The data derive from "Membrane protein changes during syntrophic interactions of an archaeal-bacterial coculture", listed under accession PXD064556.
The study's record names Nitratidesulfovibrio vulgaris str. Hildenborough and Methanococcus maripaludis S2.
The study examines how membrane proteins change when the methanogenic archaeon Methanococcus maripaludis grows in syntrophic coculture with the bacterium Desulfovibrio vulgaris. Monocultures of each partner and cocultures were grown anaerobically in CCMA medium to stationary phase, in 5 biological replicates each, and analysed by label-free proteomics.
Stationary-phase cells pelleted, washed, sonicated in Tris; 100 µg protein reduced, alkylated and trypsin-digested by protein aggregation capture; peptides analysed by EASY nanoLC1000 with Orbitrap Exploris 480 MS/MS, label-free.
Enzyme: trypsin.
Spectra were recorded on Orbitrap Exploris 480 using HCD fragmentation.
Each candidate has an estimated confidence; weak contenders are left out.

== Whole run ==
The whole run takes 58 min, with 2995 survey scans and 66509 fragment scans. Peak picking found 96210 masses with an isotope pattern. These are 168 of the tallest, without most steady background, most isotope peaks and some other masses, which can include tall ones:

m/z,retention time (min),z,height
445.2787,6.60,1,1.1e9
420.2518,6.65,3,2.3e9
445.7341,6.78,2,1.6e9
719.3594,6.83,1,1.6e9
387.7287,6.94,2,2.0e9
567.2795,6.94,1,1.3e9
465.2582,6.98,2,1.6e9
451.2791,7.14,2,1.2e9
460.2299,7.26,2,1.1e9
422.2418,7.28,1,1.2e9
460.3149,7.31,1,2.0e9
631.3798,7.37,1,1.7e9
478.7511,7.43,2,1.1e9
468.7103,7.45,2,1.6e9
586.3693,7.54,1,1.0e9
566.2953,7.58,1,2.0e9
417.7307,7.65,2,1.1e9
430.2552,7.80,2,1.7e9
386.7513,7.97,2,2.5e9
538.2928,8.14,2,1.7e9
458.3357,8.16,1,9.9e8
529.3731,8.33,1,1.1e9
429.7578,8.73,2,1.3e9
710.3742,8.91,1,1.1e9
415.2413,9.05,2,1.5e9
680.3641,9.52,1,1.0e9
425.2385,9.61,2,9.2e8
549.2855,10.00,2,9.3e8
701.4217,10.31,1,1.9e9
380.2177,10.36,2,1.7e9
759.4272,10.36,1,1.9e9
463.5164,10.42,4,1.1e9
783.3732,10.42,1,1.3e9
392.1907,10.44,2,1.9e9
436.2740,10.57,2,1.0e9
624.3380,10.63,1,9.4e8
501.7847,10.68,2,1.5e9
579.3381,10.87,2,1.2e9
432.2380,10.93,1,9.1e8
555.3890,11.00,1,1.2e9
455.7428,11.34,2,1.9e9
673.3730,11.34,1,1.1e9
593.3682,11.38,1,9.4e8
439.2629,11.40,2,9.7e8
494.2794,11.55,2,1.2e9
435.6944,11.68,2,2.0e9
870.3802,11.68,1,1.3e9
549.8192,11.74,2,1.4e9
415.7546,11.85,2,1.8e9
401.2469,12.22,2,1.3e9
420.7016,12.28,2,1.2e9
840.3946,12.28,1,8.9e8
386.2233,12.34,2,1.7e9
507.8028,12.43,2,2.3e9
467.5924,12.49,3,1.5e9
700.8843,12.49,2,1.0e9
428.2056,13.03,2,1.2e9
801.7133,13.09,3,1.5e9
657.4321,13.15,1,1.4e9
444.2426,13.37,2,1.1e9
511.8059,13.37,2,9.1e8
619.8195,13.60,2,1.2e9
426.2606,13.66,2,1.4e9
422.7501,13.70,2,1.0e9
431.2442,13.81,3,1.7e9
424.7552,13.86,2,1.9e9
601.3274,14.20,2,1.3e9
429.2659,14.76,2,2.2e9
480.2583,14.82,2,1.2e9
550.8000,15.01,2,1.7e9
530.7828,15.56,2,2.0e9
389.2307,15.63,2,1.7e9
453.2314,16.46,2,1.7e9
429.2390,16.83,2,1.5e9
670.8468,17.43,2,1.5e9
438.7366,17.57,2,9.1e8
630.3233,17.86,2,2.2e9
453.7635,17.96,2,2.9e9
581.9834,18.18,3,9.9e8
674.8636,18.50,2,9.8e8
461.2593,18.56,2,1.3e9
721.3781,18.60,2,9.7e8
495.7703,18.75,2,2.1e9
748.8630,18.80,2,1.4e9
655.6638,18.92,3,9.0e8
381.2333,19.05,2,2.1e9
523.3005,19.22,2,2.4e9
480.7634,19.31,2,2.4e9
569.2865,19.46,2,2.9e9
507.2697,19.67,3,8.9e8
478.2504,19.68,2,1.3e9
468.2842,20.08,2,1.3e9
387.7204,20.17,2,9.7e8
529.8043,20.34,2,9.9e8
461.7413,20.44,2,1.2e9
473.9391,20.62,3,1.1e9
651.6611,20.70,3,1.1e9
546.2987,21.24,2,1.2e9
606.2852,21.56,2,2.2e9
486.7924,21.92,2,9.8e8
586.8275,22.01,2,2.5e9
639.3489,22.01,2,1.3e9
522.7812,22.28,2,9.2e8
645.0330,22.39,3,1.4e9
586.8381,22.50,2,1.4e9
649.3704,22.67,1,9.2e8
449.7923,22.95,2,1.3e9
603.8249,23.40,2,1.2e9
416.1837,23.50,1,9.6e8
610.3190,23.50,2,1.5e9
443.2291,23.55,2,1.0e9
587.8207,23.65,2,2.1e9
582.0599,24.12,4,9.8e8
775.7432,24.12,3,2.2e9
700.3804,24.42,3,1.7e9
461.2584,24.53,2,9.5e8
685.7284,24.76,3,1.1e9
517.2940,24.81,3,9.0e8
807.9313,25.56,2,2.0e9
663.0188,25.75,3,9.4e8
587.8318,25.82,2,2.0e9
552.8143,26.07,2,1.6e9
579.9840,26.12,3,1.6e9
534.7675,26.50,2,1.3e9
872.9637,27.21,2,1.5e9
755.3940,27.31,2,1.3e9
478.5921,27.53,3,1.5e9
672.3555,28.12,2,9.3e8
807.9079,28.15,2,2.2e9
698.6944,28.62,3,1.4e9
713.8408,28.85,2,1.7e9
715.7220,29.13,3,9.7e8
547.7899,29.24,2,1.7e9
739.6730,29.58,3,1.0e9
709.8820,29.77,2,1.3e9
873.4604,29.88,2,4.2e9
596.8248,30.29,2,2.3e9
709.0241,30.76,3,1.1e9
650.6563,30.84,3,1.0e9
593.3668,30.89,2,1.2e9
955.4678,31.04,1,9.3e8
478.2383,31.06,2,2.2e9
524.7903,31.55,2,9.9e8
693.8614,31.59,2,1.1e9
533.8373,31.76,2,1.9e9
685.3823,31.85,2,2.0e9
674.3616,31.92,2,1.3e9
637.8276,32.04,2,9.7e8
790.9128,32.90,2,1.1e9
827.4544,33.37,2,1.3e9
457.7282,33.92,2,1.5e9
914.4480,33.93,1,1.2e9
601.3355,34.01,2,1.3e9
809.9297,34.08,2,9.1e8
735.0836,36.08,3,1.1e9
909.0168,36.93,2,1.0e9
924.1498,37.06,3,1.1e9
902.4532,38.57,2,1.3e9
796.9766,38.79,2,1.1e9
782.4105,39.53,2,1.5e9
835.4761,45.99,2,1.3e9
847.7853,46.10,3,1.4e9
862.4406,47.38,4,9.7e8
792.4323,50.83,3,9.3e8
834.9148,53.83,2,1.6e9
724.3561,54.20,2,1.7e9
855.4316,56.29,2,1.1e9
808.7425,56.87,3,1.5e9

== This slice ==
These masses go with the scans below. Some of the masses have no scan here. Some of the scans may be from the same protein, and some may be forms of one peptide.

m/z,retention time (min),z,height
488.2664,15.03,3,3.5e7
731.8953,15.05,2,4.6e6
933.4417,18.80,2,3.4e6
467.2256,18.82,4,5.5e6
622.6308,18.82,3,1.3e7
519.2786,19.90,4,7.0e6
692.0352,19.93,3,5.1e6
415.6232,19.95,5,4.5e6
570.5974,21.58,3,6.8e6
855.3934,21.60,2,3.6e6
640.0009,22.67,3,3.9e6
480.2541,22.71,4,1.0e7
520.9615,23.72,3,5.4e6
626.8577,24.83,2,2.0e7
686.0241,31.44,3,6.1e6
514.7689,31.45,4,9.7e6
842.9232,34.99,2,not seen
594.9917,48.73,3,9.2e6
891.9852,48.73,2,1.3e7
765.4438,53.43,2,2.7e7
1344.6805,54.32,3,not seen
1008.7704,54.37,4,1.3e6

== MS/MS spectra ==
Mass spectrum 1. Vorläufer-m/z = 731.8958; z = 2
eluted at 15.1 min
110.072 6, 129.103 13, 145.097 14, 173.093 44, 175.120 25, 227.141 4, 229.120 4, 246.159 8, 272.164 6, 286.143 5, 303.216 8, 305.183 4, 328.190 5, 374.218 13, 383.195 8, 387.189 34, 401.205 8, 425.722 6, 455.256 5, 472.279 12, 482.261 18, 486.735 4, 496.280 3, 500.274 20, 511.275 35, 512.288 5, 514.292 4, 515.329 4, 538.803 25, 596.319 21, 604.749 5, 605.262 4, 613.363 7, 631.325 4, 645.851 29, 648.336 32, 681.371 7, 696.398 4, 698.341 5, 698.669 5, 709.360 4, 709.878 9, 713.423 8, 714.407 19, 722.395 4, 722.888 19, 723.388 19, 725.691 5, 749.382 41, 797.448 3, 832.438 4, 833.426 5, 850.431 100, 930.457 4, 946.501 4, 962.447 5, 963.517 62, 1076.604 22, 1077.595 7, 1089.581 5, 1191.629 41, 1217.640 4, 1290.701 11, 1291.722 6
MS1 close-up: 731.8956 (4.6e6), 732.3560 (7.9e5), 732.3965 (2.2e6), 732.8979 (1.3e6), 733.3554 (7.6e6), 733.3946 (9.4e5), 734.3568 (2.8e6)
Top hit: TAVDLLTTHHQAR
How sure: 0.99
What each peak is:
* 110.072 = H immonium
* 145.097 = a2
* 173.093 = b2
* 175.120 = y1
* 229.120 = DL internal
* 246.159 = y2
* 272.164 = b3
* 286.143 = AVD internal
* 328.190 = VDL internal
* 374.218 = y3
* 387.189 = b4
* 425.722 = y7 2+
* 472.279 = a5
* 482.261 = y8 2+
* 500.274 = b5
* 511.275 = y4
* 538.803 = y9 2+
* 596.319 = y10 2+
* 613.363 = b6
* 645.851 = y11 2+
* 648.336 = y5
* 681.371 = y12 2+
* 696.398 = b7-H2O
* 714.407 = b7
* 722.888 = prec-H2O 2+
* 723.388 = prec-NH3 2+
* 749.382 = y6
* 797.448 = b8-H2O
* 850.431 = y7
* 946.501 = y8-NH3
* 963.517 = y8
* 1076.604 = y9
* 1089.581 = b10
* 1191.629 = y10
* 1217.640 = b11
* 1290.701 = y11

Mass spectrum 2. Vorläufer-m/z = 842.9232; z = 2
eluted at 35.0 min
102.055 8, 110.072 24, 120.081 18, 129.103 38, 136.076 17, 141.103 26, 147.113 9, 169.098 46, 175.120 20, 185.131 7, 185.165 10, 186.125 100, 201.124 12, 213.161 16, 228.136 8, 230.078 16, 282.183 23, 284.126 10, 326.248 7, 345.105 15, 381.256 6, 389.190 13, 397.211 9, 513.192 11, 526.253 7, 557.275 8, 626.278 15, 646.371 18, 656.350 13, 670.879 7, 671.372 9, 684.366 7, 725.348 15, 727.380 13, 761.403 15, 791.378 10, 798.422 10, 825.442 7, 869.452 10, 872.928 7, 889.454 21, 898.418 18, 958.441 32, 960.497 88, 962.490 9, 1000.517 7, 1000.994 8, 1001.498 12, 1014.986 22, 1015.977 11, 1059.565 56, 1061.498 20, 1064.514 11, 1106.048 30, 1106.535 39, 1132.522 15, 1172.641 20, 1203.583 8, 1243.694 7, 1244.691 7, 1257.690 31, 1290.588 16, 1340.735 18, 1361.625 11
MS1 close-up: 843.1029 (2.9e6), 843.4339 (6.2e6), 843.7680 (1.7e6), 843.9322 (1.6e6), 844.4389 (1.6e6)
Top hit: NDDPALVAQDWATIR
How sure: 0.99
What each peak is:
* 175.120 = y1
* 230.078 = b2
* 282.183 = PAL internal
* 284.126 = DPA internal
* 345.105 = b3
* 397.211 = DPAL internal
* 513.192 = b5
* 626.278 = b6
* 646.371 = y5
* 670.879 = y12 2+
* 725.348 = b7
* 761.403 = y6
* 889.454 = y7
* 960.497 = y8
* 1059.565 = y9
* 1172.641 = y10
* 1243.694 = y11
* 1244.691 = y11 13C
* 1340.735 = y12

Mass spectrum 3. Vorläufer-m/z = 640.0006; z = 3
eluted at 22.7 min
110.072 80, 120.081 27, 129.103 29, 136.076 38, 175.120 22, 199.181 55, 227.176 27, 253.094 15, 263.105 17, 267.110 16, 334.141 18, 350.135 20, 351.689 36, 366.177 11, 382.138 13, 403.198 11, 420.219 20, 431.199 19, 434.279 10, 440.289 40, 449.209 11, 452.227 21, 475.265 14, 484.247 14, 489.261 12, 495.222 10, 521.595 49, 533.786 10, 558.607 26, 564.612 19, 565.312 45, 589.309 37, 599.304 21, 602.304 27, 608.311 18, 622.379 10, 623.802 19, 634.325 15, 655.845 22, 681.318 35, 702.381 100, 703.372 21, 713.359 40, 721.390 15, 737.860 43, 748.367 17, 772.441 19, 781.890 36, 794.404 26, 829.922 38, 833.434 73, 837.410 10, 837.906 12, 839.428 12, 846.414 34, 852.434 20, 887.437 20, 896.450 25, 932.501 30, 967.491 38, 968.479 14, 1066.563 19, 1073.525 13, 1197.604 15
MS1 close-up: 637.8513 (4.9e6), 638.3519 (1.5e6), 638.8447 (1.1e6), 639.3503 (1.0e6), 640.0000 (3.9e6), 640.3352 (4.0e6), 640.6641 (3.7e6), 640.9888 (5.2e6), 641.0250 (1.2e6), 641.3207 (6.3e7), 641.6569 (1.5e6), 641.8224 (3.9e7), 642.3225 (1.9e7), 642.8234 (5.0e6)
Top hit: LLEHDIMVAGHHINYR
How sure: 0.99
What each peak is:
* 110.072 = H immonium
* 136.076 = Y immonium
* 175.120 = y1
* 199.181 = a2
* 227.176 = b2
* 253.094 = HD internal
* 267.110 = EH internal
* 351.689 = y5 2+
* 366.177 = HDI internal
* 382.138 = EHD internal
* 420.219 = y6 2+
* 452.227 = y3
* 475.265 = b4-H2O
* 484.247 = y8 2+
* 495.222 = LEHD internal
* 521.595 = y13 3+
* 533.786 = y9 2+
* 564.612 = y14 3+
* 565.312 = y4
* 599.304 = y10 2+
* 602.304 = y15 3+
* 608.311 = b5
* 634.325 = prec-NH3 3+
* 655.845 = y11 2+
* 702.381 = y5
* 703.372 = b6-H2O
* 713.359 = y12 2+
* 721.390 = b6
* 781.890 = y13 2+
* 837.410 = y14-H2O 2+
* 837.906 = y14-NH3 2+
* 839.428 = y6
* 846.414 = y14 2+
* 852.434 = b7
* 896.450 = y7
* 967.491 = y8
* 1066.563 = y9
* 1197.604 = y10

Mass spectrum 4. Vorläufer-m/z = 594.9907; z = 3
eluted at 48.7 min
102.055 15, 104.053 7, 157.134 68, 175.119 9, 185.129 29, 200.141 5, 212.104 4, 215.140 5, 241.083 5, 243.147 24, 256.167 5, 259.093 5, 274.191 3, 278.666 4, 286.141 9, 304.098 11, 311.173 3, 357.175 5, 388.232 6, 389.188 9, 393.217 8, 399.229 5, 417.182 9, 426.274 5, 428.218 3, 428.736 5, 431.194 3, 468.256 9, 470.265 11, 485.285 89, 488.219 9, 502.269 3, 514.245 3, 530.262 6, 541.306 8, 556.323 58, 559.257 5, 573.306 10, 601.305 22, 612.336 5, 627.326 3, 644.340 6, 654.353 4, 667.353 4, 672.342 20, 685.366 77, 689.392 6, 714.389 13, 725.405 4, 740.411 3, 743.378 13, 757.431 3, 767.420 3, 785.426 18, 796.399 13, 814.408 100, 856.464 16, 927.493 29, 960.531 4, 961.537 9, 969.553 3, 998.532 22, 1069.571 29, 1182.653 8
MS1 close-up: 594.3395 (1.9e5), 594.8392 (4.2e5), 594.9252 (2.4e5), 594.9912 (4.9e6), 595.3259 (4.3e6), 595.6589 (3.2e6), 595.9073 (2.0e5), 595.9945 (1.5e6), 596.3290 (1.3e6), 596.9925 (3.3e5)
Top hit: AIMDGLIAAIEEAPNVR
How sure: 0.99
What each peak is:
* 102.055 = E immonium
* 104.053 = M immonium
* 157.134 = a2
* 175.119 = y1
* 185.129 = b2
* 212.104 = PN internal
* 241.083 = EE-H2O internal
* 243.147 = y4 2+
* 256.167 = IAA internal
* 259.093 = EE internal
* 274.191 = y2
* 278.666 = y5 2+
* 286.141 = DGL internal
* 304.098 = MDG internal
* 311.173 = PNV internal
* 388.232 = y3
* 417.182 = IMDG internal
* 431.194 = b4
* 468.256 = y4-NH3
* 485.285 = y4
* 488.219 = b5
* 556.323 = y5
* 573.306 = a6
* 601.305 = b6
* 667.353 = y6-H2O
* 685.366 = y6
* 714.389 = b7
* 757.431 = a8
* 767.420 = b8-H2O
* 785.426 = b8
* 796.399 = y7-H2O
* 814.408 = y7
* 856.464 = b9
* 927.493 = y8
* 969.553 = b10
* 998.532 = y9
* 1069.571 = y10
* 1182.653 = y11

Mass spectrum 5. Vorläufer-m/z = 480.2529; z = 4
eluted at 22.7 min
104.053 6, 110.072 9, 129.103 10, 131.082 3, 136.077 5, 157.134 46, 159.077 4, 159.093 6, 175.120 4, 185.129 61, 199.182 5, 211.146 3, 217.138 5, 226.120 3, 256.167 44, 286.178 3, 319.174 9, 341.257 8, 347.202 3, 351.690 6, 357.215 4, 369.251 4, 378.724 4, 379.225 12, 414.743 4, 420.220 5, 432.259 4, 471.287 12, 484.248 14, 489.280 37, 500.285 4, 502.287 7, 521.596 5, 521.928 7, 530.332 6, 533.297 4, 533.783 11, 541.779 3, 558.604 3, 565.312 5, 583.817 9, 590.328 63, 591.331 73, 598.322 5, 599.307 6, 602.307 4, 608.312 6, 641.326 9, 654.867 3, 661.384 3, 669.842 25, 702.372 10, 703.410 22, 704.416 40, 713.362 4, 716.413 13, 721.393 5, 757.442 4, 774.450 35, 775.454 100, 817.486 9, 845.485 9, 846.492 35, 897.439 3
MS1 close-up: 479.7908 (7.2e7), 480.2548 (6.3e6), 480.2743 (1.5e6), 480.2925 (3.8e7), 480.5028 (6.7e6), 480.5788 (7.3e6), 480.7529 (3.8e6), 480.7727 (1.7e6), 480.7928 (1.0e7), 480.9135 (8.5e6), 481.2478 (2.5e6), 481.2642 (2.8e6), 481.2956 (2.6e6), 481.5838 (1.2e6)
The same neutral mass as scan 3, in a different charge state and at about the same time. The peaks in common include scan 3's y5 2+, y6 2+, y8 2+, y9 2+, y10 2+, y12 2+, y13 3+ and y15 3+.
Top hit: LLEHDIMVAGHHINYR
How sure: 0.90
What each peak is:
* 104.053 = M immonium
* 110.072 = H immonium
* 136.077 = Y immonium
* 175.120 = y1
* 199.182 = a2
* 351.690 = y5 2+
* 420.220 = y6 2+
* 484.248 = y8 2+
* 521.596 = y13 3+
* 521.928 = y13 3+ 13C
* 533.783 = y9 2+
* 565.312 = y4
* 599.307 = y10 2+
* 602.307 = y15 3+
* 608.312 = b5
* 702.372 = y5
* 713.362 = y12 2+
* 721.393 = b6
Probable second peptide in the scan: LAALTGLGSR [z=2] - b2 185.129, b3 256.167, y3 319.174, b4 369.251, y4 432.259, y5 489.280, y6 590.328, y7 703.410, y8 774.450, y9 845.485

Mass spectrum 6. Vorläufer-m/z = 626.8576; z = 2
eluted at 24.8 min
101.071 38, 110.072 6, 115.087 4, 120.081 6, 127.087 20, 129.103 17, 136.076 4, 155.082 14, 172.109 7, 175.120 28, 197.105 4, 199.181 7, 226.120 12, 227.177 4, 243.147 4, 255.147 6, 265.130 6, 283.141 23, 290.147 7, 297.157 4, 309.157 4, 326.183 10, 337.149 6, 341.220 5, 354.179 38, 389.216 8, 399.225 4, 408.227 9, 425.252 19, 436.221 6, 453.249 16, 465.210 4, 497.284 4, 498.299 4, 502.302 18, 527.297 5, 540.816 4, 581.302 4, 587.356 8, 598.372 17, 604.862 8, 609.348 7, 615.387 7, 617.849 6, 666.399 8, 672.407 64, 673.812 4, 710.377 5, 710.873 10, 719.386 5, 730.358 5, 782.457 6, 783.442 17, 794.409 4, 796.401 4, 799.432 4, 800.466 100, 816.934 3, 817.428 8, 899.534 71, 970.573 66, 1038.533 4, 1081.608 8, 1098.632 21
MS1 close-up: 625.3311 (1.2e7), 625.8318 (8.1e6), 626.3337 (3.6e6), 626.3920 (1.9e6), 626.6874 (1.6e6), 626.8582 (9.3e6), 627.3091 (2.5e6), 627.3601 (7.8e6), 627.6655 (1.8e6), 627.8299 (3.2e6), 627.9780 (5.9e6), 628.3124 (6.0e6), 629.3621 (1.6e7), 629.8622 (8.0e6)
Top hit: GPQAVQGILVDR
How sure: 0.99
What each peak is:
* 101.071 = Q immonium
* 127.087 = a2
* 155.082 = b2
* 175.120 = y1
* 199.181 = IL-CO internal
* 226.120 = PQ internal
* 227.177 = IL internal
* 255.147 = a3
* 265.130 = b3-H2O
* 283.141 = b3
* 290.147 = y2
* 297.157 = PQA internal
* 326.183 = a4
* 337.149 = b4-NH3
* 354.179 = b4
* 389.216 = y3
* 425.252 = a5
* 436.221 = b5-NH3
* 453.249 = b5
* 502.302 = y4
* 540.816 = y10-H2O 2+
* 581.302 = b6
* 615.387 = y5
* 617.849 = prec-H2O 2+
* 672.407 = y6
* 782.457 = y7-H2O
* 783.442 = y7-NH3
* 800.466 = y7
* 899.534 = y8
* 970.573 = y9
* 1081.608 = y10-NH3
* 1098.632 = y10

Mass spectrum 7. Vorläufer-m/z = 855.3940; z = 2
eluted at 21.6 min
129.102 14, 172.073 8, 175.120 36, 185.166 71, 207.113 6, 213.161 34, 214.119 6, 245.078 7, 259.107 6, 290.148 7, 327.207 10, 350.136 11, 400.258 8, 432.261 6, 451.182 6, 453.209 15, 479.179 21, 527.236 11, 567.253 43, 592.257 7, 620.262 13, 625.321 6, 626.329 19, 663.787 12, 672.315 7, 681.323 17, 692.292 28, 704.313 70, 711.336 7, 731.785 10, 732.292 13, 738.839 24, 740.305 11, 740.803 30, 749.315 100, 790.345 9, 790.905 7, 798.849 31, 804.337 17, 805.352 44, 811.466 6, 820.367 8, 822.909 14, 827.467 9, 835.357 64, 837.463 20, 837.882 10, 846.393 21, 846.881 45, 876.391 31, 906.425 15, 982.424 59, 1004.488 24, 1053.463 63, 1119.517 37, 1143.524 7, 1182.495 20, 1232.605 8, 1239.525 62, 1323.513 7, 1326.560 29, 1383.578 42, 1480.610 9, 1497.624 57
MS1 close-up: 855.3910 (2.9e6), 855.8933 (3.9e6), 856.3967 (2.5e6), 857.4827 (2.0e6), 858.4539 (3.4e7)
Top hit: LVNGSGEAFMHNYDR
How sure: 0.99
What each peak is:
* 172.073 = NG internal
* 175.120 = y1
* 185.166 = a2
* 213.161 = b2
* 214.119 = VN internal
* 259.107 = NGS internal
* 290.148 = y2
* 327.207 = b3
* 453.209 = y3
* 527.236 = y8 2+
* 567.253 = y4
* 620.262 = y10 2+
* 663.787 = y11 2+
* 692.292 = y12 2+
* 704.313 = y5
* 711.336 = b8-NH3
* 740.305 = y13-H2O 2+
* 740.803 = y13-NH3 2+
* 749.315 = y13 2+
* 790.345 = y14-NH3 2+
* 798.849 = y14 2+
* 835.357 = y6
* 846.393 = prec-H2O 2+
* 846.881 = prec-NH3 2+
* 982.424 = y7
* 1053.463 = y8
* 1143.524 = b11
* 1182.495 = y9
* 1239.525 = y10
* 1326.560 = y11
* 1383.578 = y12
* 1480.610 = y13-NH3
* 1497.624 = y13

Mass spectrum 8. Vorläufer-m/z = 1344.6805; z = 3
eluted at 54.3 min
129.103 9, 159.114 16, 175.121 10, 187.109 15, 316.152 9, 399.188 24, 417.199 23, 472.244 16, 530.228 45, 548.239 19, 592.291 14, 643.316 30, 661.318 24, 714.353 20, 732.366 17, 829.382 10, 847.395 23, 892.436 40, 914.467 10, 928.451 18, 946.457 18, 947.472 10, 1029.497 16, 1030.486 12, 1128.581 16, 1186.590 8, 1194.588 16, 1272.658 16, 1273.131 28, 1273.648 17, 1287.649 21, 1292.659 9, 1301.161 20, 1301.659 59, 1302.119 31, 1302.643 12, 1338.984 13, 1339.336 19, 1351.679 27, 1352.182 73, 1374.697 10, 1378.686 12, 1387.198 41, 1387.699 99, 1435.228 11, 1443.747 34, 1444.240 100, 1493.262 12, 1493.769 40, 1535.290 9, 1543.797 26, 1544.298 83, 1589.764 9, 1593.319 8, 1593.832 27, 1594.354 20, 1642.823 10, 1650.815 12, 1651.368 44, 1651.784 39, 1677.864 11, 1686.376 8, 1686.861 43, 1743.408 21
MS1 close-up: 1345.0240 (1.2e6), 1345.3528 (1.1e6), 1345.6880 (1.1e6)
Top hit: SVETMLADVTVLATGGVGQVYLHTTNSPNAIGSGVSMAQR
How sure: 0.99
What each peak is:
* 159.114 = a2
* 175.121 = y1
* 187.109 = b2
* 316.152 = b3
* 399.188 = b4-H2O
* 417.199 = b4
* 530.228 = b5-H2O
* 548.239 = b5
* 592.291 = y5
* 643.316 = b6-H2O
* 661.318 = b6
* 714.353 = b7-H2O
* 732.366 = b7
* 829.382 = b8-H2O
* 847.395 = b8
* 892.436 = y9
* 928.451 = b9-H2O
* 946.457 = b9
* 1029.497 = b10-H2O
* 1128.581 = b11-H2O
* 1194.588 = y23 2+
* 1272.658 = b25 2+
* 1287.649 = y13
* 1292.659 = y26-NH3 2+
* 1301.161 = y26 2+
* 1301.659 = y26 2+ 13C
* 1338.984 = prec-NH3 3+
* 1351.679 = y27 2+
* 1352.182 = y27 2+ 13C
* 1374.697 = y14
* 1378.686 = y28-NH3 2+
* 1387.198 = y28 2+
* 1387.699 = y28 2+ 13C
* 1435.228 = y29-NH3 2+
* 1443.747 = y29 2+
* 1444.240 = y29 2+ 13C
* 1493.262 = y30 2+
* 1535.290 = y31-NH3 2+
* 1543.797 = y31 2+
* 1544.298 = y31 2+ 13C
* 1589.764 = y16
* 1593.319 = y32 2+
* 1593.832 = y32 2+ 13C
* 1642.823 = b33 2+
* 1650.815 = y33 2+
* 1677.864 = y34-NH3 2+
* 1686.376 = y34 2+

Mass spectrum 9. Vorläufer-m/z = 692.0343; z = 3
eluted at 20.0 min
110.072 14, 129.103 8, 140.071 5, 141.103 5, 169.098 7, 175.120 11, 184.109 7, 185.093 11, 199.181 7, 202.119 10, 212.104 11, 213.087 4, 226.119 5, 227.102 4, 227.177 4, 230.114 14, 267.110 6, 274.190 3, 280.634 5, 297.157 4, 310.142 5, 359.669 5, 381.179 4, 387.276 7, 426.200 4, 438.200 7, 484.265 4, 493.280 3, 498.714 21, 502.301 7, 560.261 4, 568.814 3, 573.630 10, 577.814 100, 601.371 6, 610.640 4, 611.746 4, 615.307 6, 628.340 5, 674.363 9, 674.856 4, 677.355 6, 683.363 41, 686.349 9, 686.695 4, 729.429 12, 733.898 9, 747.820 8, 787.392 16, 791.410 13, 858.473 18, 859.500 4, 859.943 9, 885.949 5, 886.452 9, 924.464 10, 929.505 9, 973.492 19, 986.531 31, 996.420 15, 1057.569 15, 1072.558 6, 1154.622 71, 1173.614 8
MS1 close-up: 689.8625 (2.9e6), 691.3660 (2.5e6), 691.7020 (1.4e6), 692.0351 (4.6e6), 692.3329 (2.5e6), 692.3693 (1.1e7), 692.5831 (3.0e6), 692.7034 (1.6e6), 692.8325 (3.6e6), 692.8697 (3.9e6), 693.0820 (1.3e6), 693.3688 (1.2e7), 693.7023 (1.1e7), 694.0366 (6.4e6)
Relative to scan 5, this peptide measures about 156.10 Da heavier. Shared peaks include that scan's y1. Shifted by that mass, divided by the ion's charge: that scan's y5 to 858.473 (y6 here), y10 2+ to 677.355 (y11 2+ here), y12 2+ to 791.410 (y13 2+ here), y13 3+ to 573.630 (y14 3+ here).
Top hit: LLEHDIMVAGHHINYRR
How sure: 0.90
What each peak is:
* 110.072 = H immonium
* 175.120 = y1
* 199.181 = a2
* 227.177 = b2
* 493.280 = b4
* 573.630 = y14 3+
* 677.355 = y11 2+
* 733.898 = y12 2+
* 791.410 = y13 2+
* 858.473 = y6
* 859.943 = y14 2+
* 924.464 = y15 2+

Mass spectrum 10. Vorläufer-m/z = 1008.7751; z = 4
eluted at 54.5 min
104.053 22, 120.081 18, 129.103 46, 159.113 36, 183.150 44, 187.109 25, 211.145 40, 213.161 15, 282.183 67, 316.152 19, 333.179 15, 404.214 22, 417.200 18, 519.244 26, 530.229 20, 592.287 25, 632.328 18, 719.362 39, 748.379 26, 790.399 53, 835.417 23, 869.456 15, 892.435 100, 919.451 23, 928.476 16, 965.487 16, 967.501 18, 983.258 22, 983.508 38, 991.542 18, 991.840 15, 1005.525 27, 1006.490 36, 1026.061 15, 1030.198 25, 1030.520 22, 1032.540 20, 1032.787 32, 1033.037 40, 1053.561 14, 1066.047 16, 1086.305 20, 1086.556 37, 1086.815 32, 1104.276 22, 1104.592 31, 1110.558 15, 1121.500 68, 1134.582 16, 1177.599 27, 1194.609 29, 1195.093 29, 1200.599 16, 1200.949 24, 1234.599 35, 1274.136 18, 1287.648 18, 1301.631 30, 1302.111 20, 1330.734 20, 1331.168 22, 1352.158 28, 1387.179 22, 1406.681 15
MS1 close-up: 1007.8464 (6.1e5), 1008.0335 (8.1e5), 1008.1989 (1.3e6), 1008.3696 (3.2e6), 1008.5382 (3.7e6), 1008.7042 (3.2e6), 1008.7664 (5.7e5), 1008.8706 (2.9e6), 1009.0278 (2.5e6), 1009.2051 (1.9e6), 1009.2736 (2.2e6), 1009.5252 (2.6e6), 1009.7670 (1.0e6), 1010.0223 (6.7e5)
Same neutral mass as scan 8, at another charge and at about the same time. Shared peaks include scan 8's b2, b3, b4, y5, y9, y13, y23 2+ and y28 2+.
Top hit: SVETMLADVTVLATGGVGQVYLHTTNSPNAIGSGVSMAQR
How sure: 0.90
What each peak is:
* 104.053 = M immonium
* 159.113 = a2
* 187.109 = b2
* 316.152 = b3
* 417.200 = b4
* 530.229 = b5-H2O
* 592.287 = y5
* 748.379 = y7
* 835.417 = y8
* 892.435 = y9
* 1005.525 = y10
* 1194.609 = y23 2+
* 1287.648 = y13
* 1387.179 = y28 2+

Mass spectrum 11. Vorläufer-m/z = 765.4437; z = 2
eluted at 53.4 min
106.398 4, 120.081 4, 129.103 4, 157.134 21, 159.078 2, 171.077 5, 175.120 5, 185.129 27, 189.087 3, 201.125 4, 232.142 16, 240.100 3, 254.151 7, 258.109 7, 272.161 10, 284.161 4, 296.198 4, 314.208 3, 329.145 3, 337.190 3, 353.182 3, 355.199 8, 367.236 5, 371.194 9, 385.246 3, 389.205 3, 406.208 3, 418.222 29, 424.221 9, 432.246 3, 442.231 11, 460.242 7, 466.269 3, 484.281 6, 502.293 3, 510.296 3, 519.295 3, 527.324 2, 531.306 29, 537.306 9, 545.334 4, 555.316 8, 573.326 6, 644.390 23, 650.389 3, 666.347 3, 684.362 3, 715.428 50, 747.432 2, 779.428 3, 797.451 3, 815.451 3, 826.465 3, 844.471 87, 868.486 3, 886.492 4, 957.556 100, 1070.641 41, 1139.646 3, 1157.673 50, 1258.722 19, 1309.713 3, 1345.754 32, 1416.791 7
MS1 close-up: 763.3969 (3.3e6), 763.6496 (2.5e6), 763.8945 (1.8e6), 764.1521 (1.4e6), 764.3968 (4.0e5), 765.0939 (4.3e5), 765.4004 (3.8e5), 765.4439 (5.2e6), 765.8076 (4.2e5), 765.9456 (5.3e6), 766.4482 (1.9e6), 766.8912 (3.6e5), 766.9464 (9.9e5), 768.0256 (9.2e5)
Top hit: LASTSLLEALLWGR
How sure: 0.99
What each peak is:
* 157.134 = a2
* 159.078 = AS internal
* 171.077 = ST-H2O internal
* 175.120 = y1
* 185.129 = b2
* 189.087 = ST internal
* 201.125 = SL internal
* 232.142 = y2
* 254.151 = b3-H2O
* 272.161 = b3
* 296.198 = SLL-H2O internal
* 314.208 = SLL internal
* 355.199 = b4-H2O
* 389.205 = STSL internal
* 418.222 = y3
* 432.246 = a5
* 442.231 = b5-H2O
* 460.242 = b5
* 531.306 = y4
* 545.334 = a6
* 555.316 = b6-H2O
* 573.326 = b6
* 644.390 = y5
* 715.428 = y6
* 797.451 = b8-H2O
* 815.451 = b8
* 826.465 = y7-H2O
* 844.471 = y7
* 868.486 = b9-H2O
* 886.492 = b9
* 957.556 = y8
* 1070.641 = y9
* 1157.673 = y10
* 1258.722 = y11
* 1345.754 = y12
* 1416.791 = y13

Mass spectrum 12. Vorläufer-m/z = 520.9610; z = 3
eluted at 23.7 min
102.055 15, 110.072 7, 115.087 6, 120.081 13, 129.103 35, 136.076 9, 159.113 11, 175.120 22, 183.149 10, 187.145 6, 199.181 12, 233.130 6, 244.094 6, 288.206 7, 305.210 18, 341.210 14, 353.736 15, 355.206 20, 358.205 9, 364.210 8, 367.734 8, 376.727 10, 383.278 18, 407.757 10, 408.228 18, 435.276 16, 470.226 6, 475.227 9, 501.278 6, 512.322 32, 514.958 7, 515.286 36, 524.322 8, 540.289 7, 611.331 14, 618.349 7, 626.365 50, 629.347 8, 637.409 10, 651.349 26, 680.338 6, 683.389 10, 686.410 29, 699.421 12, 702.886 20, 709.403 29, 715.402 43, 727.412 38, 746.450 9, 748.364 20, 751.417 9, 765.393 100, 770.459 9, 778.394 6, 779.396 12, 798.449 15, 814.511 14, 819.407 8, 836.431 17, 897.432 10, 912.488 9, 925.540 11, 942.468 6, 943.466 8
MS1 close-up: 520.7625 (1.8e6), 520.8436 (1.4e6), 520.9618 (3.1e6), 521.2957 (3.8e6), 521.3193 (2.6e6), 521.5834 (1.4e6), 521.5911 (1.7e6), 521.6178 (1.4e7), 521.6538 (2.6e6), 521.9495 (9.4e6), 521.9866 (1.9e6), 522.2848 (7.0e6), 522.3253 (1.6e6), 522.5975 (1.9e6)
Top hit: RFLISEALRGEGGR
How sure: 0.90
What each peak is:
* 102.055 = E immonium
* 120.081 = F immonium
* 175.120 = y1
* 408.228 = y8 2+
* 475.227 = y5
* 514.958 = prec-H2O 3+
* 515.286 = prec-NH3 3+
* 629.347 = y12 2+
* 702.886 = y13 2+
Probable second peptide in the scan: IGKQPIPIPSGVEVK [z=3] - b5 524.322, y6 618.349, b6 637.409, y7 715.402, y9 925.540

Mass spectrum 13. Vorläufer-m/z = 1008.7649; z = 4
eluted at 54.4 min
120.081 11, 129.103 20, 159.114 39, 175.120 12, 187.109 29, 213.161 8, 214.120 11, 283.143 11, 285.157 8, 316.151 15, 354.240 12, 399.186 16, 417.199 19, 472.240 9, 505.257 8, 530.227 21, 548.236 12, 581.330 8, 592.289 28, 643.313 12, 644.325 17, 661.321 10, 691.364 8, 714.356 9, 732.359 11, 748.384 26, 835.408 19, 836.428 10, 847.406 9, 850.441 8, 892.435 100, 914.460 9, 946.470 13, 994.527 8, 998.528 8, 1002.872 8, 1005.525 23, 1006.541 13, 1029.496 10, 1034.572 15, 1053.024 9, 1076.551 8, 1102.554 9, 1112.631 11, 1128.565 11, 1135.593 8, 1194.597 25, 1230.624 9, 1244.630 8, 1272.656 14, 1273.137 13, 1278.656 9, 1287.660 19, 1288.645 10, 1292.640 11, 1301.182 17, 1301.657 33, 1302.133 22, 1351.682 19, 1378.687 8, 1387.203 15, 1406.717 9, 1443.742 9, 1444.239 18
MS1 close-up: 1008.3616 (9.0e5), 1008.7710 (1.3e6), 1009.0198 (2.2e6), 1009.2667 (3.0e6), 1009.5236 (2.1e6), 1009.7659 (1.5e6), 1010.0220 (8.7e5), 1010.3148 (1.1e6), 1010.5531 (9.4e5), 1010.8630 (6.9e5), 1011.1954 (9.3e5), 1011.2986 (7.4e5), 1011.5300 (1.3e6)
Same neutral mass as scan 8, in a different charge state and at about the same time. Recurring here: that scan's y1, y5, y9, y13, y23 2+, y27 2+, y28 2+ and y29 2+.
Top hit: SVETMLADVTVLATGGVGQVYLHTTNSPNAIGSGVSMAQR
How sure: 0.99
What each peak is:
* 159.114 = a2
* 175.120 = y1
* 187.109 = b2
* 213.161 = VL internal
* 214.120 = GGV internal
* 283.143 = PNA internal
* 285.157 = VGQ internal
* 316.151 = b3
* 399.186 = b4-H2O
* 417.199 = b4
* 505.257 = y4
* 530.227 = b5-H2O
* 548.236 = b5
* 592.289 = y5
* 643.313 = b6-H2O
* 644.325 = y13 2+
* 661.321 = b6
* 691.364 = y6
* 714.356 = b7-H2O
* 732.359 = b7
* 748.384 = y7
* 835.408 = y8
* 847.406 = b8
* 892.435 = y9
* 914.460 = y18 2+
* 946.470 = b9
* 1005.525 = y10
* 1029.496 = b10-H2O
* 1076.551 = y11
* 1128.565 = b11-H2O
* 1194.597 = y23 2+
* 1272.656 = b25 2+
* 1287.660 = y13
* 1292.640 = y26-NH3 2+
* 1351.682 = y27 2+
* 1378.687 = y28-NH3 2+
* 1387.203 = y28 2+
* 1443.742 = y29 2+
* 1444.239 = y29 2+ 13C

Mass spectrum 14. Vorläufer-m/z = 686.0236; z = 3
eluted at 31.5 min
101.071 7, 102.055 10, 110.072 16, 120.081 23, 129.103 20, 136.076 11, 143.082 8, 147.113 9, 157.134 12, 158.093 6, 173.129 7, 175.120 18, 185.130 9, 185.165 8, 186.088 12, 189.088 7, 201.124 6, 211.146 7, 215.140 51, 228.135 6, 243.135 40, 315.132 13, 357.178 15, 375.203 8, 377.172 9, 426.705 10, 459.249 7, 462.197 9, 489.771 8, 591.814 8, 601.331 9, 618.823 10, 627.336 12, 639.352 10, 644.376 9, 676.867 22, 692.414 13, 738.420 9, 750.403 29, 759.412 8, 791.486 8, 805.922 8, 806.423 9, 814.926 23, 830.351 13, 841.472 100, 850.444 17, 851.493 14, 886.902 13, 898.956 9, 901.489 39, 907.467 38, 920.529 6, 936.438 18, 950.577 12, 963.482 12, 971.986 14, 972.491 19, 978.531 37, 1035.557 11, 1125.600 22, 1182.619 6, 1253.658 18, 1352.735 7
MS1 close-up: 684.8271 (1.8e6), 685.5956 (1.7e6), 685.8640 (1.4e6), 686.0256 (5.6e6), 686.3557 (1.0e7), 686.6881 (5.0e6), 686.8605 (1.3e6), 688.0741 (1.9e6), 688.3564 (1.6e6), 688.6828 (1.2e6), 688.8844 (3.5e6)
Top hit: IENAEFVQFHPTALFHR
How sure: 0.99
What each peak is:
* 101.071 = Q immonium
* 102.055 = E immonium
* 110.072 = H immonium
* 120.081 = F immonium
* 157.134 = AL-CO internal
* 158.093 = y1-NH3
* 175.120 = y1
* 185.130 = AL internal
* 186.088 = NA internal
* 215.140 = a2
* 228.135 = VQ internal
* 243.135 = b2
* 315.132 = ENA internal
* 357.178 = b3
* 375.203 = FVQ internal
* 459.249 = y3
* 489.771 = y8 2+
* 618.823 = y10-NH3 2+
* 627.336 = y10 2+
* 676.867 = y11 2+
* 750.403 = y12 2+
* 805.922 = y13-H2O 2+
* 806.423 = y13-H2O 2+ 13C
* 814.926 = y13 2+
* 841.472 = y7
* 850.444 = y14 2+
* 898.956 = y15-NH3 2+
* 907.467 = y15 2+
* 963.482 = y16-NH3 2+
* 971.986 = y16 2+
* 972.491 = y16 2+ 13C
* 978.531 = y8
* 1125.600 = y9
* 1253.658 = y10
* 1352.735 = y11

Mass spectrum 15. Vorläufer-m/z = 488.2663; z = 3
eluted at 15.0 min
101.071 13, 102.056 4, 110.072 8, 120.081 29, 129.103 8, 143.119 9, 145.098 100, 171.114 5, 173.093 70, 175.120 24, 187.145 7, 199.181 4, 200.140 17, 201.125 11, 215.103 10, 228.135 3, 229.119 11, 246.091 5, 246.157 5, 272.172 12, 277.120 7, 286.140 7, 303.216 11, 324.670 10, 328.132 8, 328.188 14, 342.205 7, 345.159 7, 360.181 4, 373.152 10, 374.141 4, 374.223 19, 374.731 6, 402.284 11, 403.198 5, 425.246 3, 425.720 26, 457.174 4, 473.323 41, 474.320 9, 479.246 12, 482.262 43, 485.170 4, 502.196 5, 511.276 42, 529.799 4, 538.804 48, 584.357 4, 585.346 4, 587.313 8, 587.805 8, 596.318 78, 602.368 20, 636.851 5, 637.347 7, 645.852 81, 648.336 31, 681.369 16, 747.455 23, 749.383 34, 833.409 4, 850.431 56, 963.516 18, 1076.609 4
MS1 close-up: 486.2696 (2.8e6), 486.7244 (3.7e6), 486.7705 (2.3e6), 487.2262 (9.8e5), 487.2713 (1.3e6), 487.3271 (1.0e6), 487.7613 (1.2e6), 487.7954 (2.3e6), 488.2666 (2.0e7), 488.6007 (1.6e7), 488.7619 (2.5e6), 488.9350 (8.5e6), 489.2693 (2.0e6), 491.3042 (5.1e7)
Same neutral mass as scan 1, in a different charge state and at about the same time. The peaks in common include that scan's y7 2+, y8, y8 2+, y9, y9 2+, y10 2+, y11 2+ and y12 2+.
Top hit: TAVDLLTTHHQAR
How sure: 0.99
What each peak is:
* 101.071 = Q immonium
* 110.072 = H immonium
* 143.119 = AV-CO internal
* 145.098 = a2
* 171.114 = AV internal
* 173.093 = b2
* 175.120 = y1
* 201.125 = DL-CO internal
* 215.103 = VD internal
* 229.119 = DL internal
* 246.157 = y2
* 286.140 = AVD internal
* 324.670 = y5 2+
* 328.188 = VDL internal
* 342.205 = DLL internal
* 425.720 = y7 2+
* 482.262 = y8 2+
* 511.276 = y4
* 529.799 = y9-H2O 2+
* 538.804 = y9 2+
* 587.313 = y10-H2O 2+
* 587.805 = y10-NH3 2+
* 596.318 = y10 2+
* 636.851 = y11-H2O 2+
* 637.347 = y11-H2O 2+ 13C
* 645.852 = y11 2+
* 648.336 = y5
* 681.369 = y12 2+
* 749.383 = y6
* 833.409 = y7-NH3
* 850.431 = y7
* 963.516 = y8
* 1076.609 = y9

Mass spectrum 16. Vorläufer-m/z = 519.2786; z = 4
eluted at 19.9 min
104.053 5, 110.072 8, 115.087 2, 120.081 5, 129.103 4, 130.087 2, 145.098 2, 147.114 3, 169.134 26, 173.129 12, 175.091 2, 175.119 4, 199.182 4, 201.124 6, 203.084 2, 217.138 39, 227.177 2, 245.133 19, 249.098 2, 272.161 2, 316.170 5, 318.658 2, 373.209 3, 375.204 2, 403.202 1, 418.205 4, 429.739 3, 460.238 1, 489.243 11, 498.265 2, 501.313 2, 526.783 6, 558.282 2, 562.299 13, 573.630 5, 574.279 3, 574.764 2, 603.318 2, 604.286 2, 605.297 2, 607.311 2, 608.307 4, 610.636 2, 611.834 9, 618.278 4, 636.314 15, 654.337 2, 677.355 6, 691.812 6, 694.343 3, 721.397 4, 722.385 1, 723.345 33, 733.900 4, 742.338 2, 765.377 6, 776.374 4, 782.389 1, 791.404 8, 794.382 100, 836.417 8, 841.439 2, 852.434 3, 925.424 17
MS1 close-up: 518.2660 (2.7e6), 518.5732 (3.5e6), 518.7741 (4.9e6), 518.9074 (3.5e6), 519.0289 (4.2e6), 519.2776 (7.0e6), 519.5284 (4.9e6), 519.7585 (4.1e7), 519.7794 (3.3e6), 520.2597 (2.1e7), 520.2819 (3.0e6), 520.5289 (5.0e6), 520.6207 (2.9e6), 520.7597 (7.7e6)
The same neutral mass as scan 9, at another charge and at about the same time. The peaks in common include scan 9's b2, y1, y11 2+, y12 2+, y13 2+ and y14 3+.
Top hit: LLEHDIMVAGHHINYRR
How sure: 0.99
What each peak is:
* 104.053 = M immonium
* 110.072 = H immonium
* 175.119 = y1
* 199.182 = a2
* 227.177 = b2
* 375.204 = y9 3+
* 429.739 = y6 2+
* 498.265 = y7 2+
* 526.783 = y8 2+
* 562.299 = y9 2+
* 573.630 = y14 3+
* 603.318 = y10-NH3 2+
* 608.307 = b5
* 611.834 = y10 2+
* 654.337 = y16 3+
* 677.355 = y11 2+
* 721.397 = b6
* 733.900 = y12 2+
* 782.389 = b14-NH3 2+
* 791.404 = y13 2+
* 841.439 = y6-NH3
* 852.434 = b7
Probable second peptide in the scan: LMASFANER [z=2] - b2 245.133, b3 316.170, b4 403.202, y3 418.205, y4 489.243, y5 636.314, y6 723.345, y7 794.382, y8 925.424

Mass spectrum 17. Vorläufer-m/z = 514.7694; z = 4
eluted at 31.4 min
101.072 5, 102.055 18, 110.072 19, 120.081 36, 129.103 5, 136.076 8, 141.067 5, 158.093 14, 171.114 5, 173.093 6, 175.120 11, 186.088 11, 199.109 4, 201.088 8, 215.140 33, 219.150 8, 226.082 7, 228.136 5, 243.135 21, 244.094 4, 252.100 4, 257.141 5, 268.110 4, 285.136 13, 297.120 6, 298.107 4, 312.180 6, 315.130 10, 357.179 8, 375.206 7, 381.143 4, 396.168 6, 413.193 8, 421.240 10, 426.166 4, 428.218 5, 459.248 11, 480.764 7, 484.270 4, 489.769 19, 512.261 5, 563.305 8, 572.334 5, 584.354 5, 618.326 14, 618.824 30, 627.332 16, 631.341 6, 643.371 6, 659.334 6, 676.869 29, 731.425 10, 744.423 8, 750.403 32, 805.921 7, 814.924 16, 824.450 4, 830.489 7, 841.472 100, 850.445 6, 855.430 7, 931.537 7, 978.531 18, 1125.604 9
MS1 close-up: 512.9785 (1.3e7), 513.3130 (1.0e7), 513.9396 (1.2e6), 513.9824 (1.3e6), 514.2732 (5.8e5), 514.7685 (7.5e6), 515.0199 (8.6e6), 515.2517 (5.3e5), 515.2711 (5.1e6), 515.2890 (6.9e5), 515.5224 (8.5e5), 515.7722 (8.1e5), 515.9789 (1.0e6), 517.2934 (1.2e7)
Same neutral mass as scan 14, in a different charge state and at about the same time. Recurring here: scan 14's y8, y8 2+, y9, y10 2+, y11 2+, y12 2+, y13 2+ and y14 2+.
Top hit: IENAEFVQFHPTALFHR
How sure: 0.99
What each peak is:
* 101.072 = Q immonium
* 102.055 = E immonium
* 110.072 = H immonium
* 120.081 = F immonium
* 158.093 = y1-NH3
* 171.114 = PT-CO internal
* 173.093 = TA internal
* 175.120 = y1
* 186.088 = NA internal
* 199.109 = PT internal
* 201.088 = AE internal
* 215.140 = a2
* 226.082 = EN-H2O internal
* 228.136 = VQ internal
* 243.135 = b2
* 244.094 = EN internal
* 257.141 = FH-CO internal
* 285.136 = FH internal
* 297.120 = ENA-H2O internal
* 312.180 = y2
* 315.130 = ENA internal
* 357.179 = b3
* 375.206 = FVQ internal
* 413.193 = QFH internal
* 421.240 = y7 2+
* 428.218 = b4
* 459.248 = y3
* 480.764 = y8-H2O 2+
* 489.769 = y8 2+
* 512.261 = VQFH internal
* 563.305 = y9 2+
* 572.334 = y4
* 618.326 = y10-H2O 2+
* 618.824 = y10-NH3 2+
* 627.332 = y10 2+
* 643.371 = y5
* 676.869 = y11 2+
* 744.423 = y6
* 750.403 = y12 2+
* 805.921 = y13-H2O 2+
* 814.924 = y13 2+
* 824.450 = y7-NH3
* 841.472 = y7
* 850.445 = y14 2+
* 978.531 = y8
* 1125.604 = y9

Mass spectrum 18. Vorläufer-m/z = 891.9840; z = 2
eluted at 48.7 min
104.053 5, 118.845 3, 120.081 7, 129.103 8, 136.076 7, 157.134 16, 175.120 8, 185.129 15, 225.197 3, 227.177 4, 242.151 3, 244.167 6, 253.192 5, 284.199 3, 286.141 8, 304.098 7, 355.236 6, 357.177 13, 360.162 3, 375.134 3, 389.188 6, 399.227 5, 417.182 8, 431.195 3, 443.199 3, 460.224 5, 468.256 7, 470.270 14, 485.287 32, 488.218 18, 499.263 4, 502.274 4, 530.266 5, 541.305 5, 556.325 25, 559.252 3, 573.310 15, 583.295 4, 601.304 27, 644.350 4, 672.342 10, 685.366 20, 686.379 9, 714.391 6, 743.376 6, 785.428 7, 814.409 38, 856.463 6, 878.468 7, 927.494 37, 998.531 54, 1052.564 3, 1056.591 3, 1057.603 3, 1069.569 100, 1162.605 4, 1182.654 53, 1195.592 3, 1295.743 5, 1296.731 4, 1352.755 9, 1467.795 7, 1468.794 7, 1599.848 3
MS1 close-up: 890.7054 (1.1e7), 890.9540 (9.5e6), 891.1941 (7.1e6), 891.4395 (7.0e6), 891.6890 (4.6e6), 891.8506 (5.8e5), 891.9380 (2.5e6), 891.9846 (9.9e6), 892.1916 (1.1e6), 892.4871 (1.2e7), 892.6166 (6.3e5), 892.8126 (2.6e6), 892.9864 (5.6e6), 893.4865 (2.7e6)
Same neutral mass as scan 4, in a different charge state and at about the same time. Shared peaks include scan 4's y4, y5, y6, y7, y8, y9, y10 and y11.
Top hit: AIMDGLIAAIEEAPNVR
How sure: 0.99
What each peak is:
* 104.053 = M immonium
* 157.134 = a2
* 175.120 = y1
* 185.129 = b2
* 227.177 = LI internal
* 284.199 = GLI internal
* 286.141 = DGL internal
* 304.098 = MDG internal
* 355.236 = GLIA internal
* 360.162 = IMD internal
* 399.227 = DGLI internal
* 417.182 = IMDG internal
* 431.195 = b4
* 460.224 = a5
* 468.256 = y4-NH3
* 485.287 = y4
* 488.218 = b5
* 556.325 = y5
* 573.310 = a6
* 583.295 = b6-H2O
* 601.304 = b6
* 685.366 = y6
* 714.391 = b7
* 785.428 = b8
* 814.409 = y7
* 856.463 = b9
* 927.494 = y8
* 998.531 = y9
* 1069.569 = y10
* 1182.654 = y11
* 1295.743 = y12
* 1352.755 = y13
* 1467.795 = y14
* 1468.794 = y14 13C

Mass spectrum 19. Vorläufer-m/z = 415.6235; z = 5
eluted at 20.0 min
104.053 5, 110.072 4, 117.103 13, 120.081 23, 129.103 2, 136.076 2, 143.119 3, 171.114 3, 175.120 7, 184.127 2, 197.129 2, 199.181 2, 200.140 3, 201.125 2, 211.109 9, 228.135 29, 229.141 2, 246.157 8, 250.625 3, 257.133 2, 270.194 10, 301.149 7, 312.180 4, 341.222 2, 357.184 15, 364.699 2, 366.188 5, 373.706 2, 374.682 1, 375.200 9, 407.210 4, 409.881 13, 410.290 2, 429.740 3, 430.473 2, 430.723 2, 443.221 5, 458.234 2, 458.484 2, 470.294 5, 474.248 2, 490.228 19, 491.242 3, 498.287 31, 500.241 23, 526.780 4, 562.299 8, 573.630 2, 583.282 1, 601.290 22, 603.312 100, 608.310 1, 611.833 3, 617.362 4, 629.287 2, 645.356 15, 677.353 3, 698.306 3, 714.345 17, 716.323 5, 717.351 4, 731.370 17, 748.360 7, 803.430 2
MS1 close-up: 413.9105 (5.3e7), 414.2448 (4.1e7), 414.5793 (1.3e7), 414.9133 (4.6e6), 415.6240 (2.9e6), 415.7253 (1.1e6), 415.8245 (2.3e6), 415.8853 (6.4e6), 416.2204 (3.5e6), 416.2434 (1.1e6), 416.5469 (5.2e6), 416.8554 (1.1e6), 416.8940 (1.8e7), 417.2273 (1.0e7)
Same neutral mass as scan 16, at another charge and at about the same time. The peaks in common include scan 16's b5, y1, y6 2+, y8 2+, y9 2+, y9 3+, y10 2+ and y14 3+.
Top hit: LLEHDIMVAGHHINYRR
How sure: 0.99
What each peak is:
* 104.053 = M immonium
* 110.072 = H immonium
* 136.076 = Y immonium
* 175.120 = y1
* 199.181 = a2
* 228.135 = VAG internal
* 375.200 = y9 3+
* 429.740 = y6 2+
* 526.780 = y8 2+
* 562.299 = y9 2+
* 573.630 = y14 3+
* 608.310 = b5
* 611.833 = y10 2+
Probable second peptide in the scan: RLPMFTGMHR [z=3] - b2 270.194, y2 312.180, y3 443.221, b4 498.287, y4 500.241, y5 601.290, b5 645.356, y6 748.360, b7 803.430

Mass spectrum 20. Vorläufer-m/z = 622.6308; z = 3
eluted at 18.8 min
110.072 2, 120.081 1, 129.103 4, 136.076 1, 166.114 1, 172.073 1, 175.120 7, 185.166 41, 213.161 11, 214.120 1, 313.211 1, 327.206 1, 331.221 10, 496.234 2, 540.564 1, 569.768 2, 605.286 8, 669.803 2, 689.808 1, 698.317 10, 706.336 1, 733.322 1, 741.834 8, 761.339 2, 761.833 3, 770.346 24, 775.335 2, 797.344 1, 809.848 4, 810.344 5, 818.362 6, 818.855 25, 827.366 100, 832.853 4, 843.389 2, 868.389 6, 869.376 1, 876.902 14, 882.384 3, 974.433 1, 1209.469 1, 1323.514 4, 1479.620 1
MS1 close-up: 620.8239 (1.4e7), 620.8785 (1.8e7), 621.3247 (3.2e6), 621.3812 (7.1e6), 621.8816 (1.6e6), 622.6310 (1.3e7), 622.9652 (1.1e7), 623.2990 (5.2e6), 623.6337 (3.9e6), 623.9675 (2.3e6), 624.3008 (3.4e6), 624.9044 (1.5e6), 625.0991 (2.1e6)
Relative to scan 7, this peptide measures about 156.10 Da heavier. Recurring here: that scan's b2, b3 and y1. Moved by the same mass, divided by the ion's charge: scan 7's y8 2+ to 605.286 (y9 2+ here), y10 2+ to 698.317 (y11 2+ here), y11 2+ to 741.834 (y12 2+ here), y12 2+ to 770.346 (y13 2+ here), y13 2+ to 827.366 (y14 2+ here).
Top hit: LVNGSGEAFMHNYDRR
How sure: 0.99
What each peak is:
* 110.072 = H immonium
* 120.081 = F immonium
* 136.076 = Y immonium
* 166.114 = y2 2+
* 172.073 = NG internal
* 175.120 = y1
* 185.166 = a2
* 213.161 = b2
* 214.120 = VN internal
* 313.211 = y2-H2O
* 327.206 = b3
* 331.221 = y2
* 496.234 = y7 2+
* 569.768 = y8 2+
* 605.286 = y9 2+
* 669.803 = y10 2+
* 689.808 = y11-NH3 2+
* 698.317 = y11 2+
* 706.336 = y5-NH3
* 733.322 = y12-NH3 2+
* 741.834 = y12 2+
* 761.339 = y13-H2O 2+
* 761.833 = y13-NH3 2+
* 770.346 = y13 2+
* 818.362 = y14-H2O 2+
* 818.855 = y14-NH3 2+
* 827.366 = y14 2+
* 843.389 = y6-NH3
* 868.389 = y15-NH3 2+
* 876.902 = y15 2+
* 974.433 = y7-NH3

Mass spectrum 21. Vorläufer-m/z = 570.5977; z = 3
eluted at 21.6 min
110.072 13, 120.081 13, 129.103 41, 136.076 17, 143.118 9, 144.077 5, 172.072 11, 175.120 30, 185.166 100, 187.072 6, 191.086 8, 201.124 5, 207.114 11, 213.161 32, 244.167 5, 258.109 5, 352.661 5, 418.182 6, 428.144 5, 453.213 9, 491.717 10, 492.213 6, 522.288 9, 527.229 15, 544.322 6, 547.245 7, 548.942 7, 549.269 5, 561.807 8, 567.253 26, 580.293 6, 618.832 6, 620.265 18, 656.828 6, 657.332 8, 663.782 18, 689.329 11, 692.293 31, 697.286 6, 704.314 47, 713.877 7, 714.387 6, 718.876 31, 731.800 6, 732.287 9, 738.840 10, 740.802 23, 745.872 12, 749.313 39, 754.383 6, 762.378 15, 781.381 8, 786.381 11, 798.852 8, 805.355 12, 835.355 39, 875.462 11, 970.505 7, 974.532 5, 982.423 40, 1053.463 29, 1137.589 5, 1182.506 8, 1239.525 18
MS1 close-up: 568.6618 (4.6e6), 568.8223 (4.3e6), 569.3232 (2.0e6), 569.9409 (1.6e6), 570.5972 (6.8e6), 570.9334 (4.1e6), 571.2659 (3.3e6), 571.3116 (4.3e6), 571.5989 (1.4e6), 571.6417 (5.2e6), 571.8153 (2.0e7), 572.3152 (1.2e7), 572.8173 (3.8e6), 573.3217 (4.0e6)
The same neutral mass as scan 7, in a different charge state and at about the same time. Shared peaks include that scan's y8 2+, y9, y10, y10 2+, y11 2+, y12 2+, y13 2+ and y14 2+.
Top hit: LVNGSGEAFMHNYDR
How sure: 0.99
What each peak is:
* 110.072 = H immonium
* 120.081 = F immonium
* 136.076 = Y immonium
* 144.077 = NG-CO internal
* 172.072 = NG internal
* 175.120 = y1
* 185.166 = a2
* 187.072 = GE internal
* 213.161 = b2
* 258.109 = GEA internal
* 352.661 = y5 2+
* 418.182 = y6 2+
* 453.213 = y3
* 491.717 = y7 2+
* 527.229 = y8 2+
* 567.253 = y4
* 620.265 = y10 2+
* 663.782 = y11 2+
* 692.293 = y12 2+
* 704.314 = y5
* 740.802 = y13-NH3 2+
* 749.313 = y13 2+
* 798.852 = y14 2+
* 835.355 = y6
* 982.423 = y7
* 1053.463 = y8
* 1182.506 = y9
* 1239.525 = y10
Probable second peptide in the scan: FKAEVYVLSKEEGGR [z=3] - y7 762.378, y8 875.462, y9 974.532, y10 1137.589

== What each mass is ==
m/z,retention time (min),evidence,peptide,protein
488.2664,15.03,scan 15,TAVDLLTTHHQAR,nadB
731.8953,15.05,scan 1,TAVDLLTTHHQAR,nadB
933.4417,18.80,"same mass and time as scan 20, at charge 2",LVNGSGEAFMHNYDRR,nadB
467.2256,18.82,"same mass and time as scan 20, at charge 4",LVNGSGEAFMHNYDRR,nadB
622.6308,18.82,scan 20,LVNGSGEAFMHNYDRR,nadB
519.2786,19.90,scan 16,LLEHDIMVAGHHINYRR,nadB
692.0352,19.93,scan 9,LLEHDIMVAGHHINYRR,nadB
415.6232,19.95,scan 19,LLEHDIMVAGHHINYRR,nadB
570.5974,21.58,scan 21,LVNGSGEAFMHNYDR,nadB
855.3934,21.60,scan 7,LVNGSGEAFMHNYDR,nadB
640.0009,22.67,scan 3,LLEHDIMVAGHHINYR,nadB
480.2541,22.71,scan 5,LLEHDIMVAGHHINYR,nadB
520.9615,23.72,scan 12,RFLISEALRGEGGR,nadB
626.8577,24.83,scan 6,GPQAVQGILVDR,nadB
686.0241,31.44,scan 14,IENAEFVQFHPTALFHR,nadB
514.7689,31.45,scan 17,IENAEFVQFHPTALFHR,nadB
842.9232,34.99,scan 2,NDDPALVAQDWATIR,nadB
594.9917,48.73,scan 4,AIMDGLIAAIEEAPNVR,nadB
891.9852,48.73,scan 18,AIMDGLIAAIEEAPNVR,nadB
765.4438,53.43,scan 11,LASTSLLEALLWGR,nadB
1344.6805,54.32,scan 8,SVETMLADVTVLATGGVGQVYLHTTNSPNAIGSGVSMAQR,nadB
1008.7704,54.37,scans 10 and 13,SVETMLADVTVLATGGVGQVYLHTTNSPNAIGSGVSMAQR,nadB

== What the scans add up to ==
- Scans 1, 2, 3, 4, 5, 6, 7, 8, 9, 10, 11, 12, 13, 14, 15, 16, 17, 18, 19, 20 and 21: 12 peptides of L-aspartate oxidase (nadB, Q72B29, Nitratidesulfovibrio vulgaris). These scans cover residues 65-81, 90-101, 139-155, 161-173, 197-236, 241-257, 261-290, 392-405 and 440-454 of its 528 residues.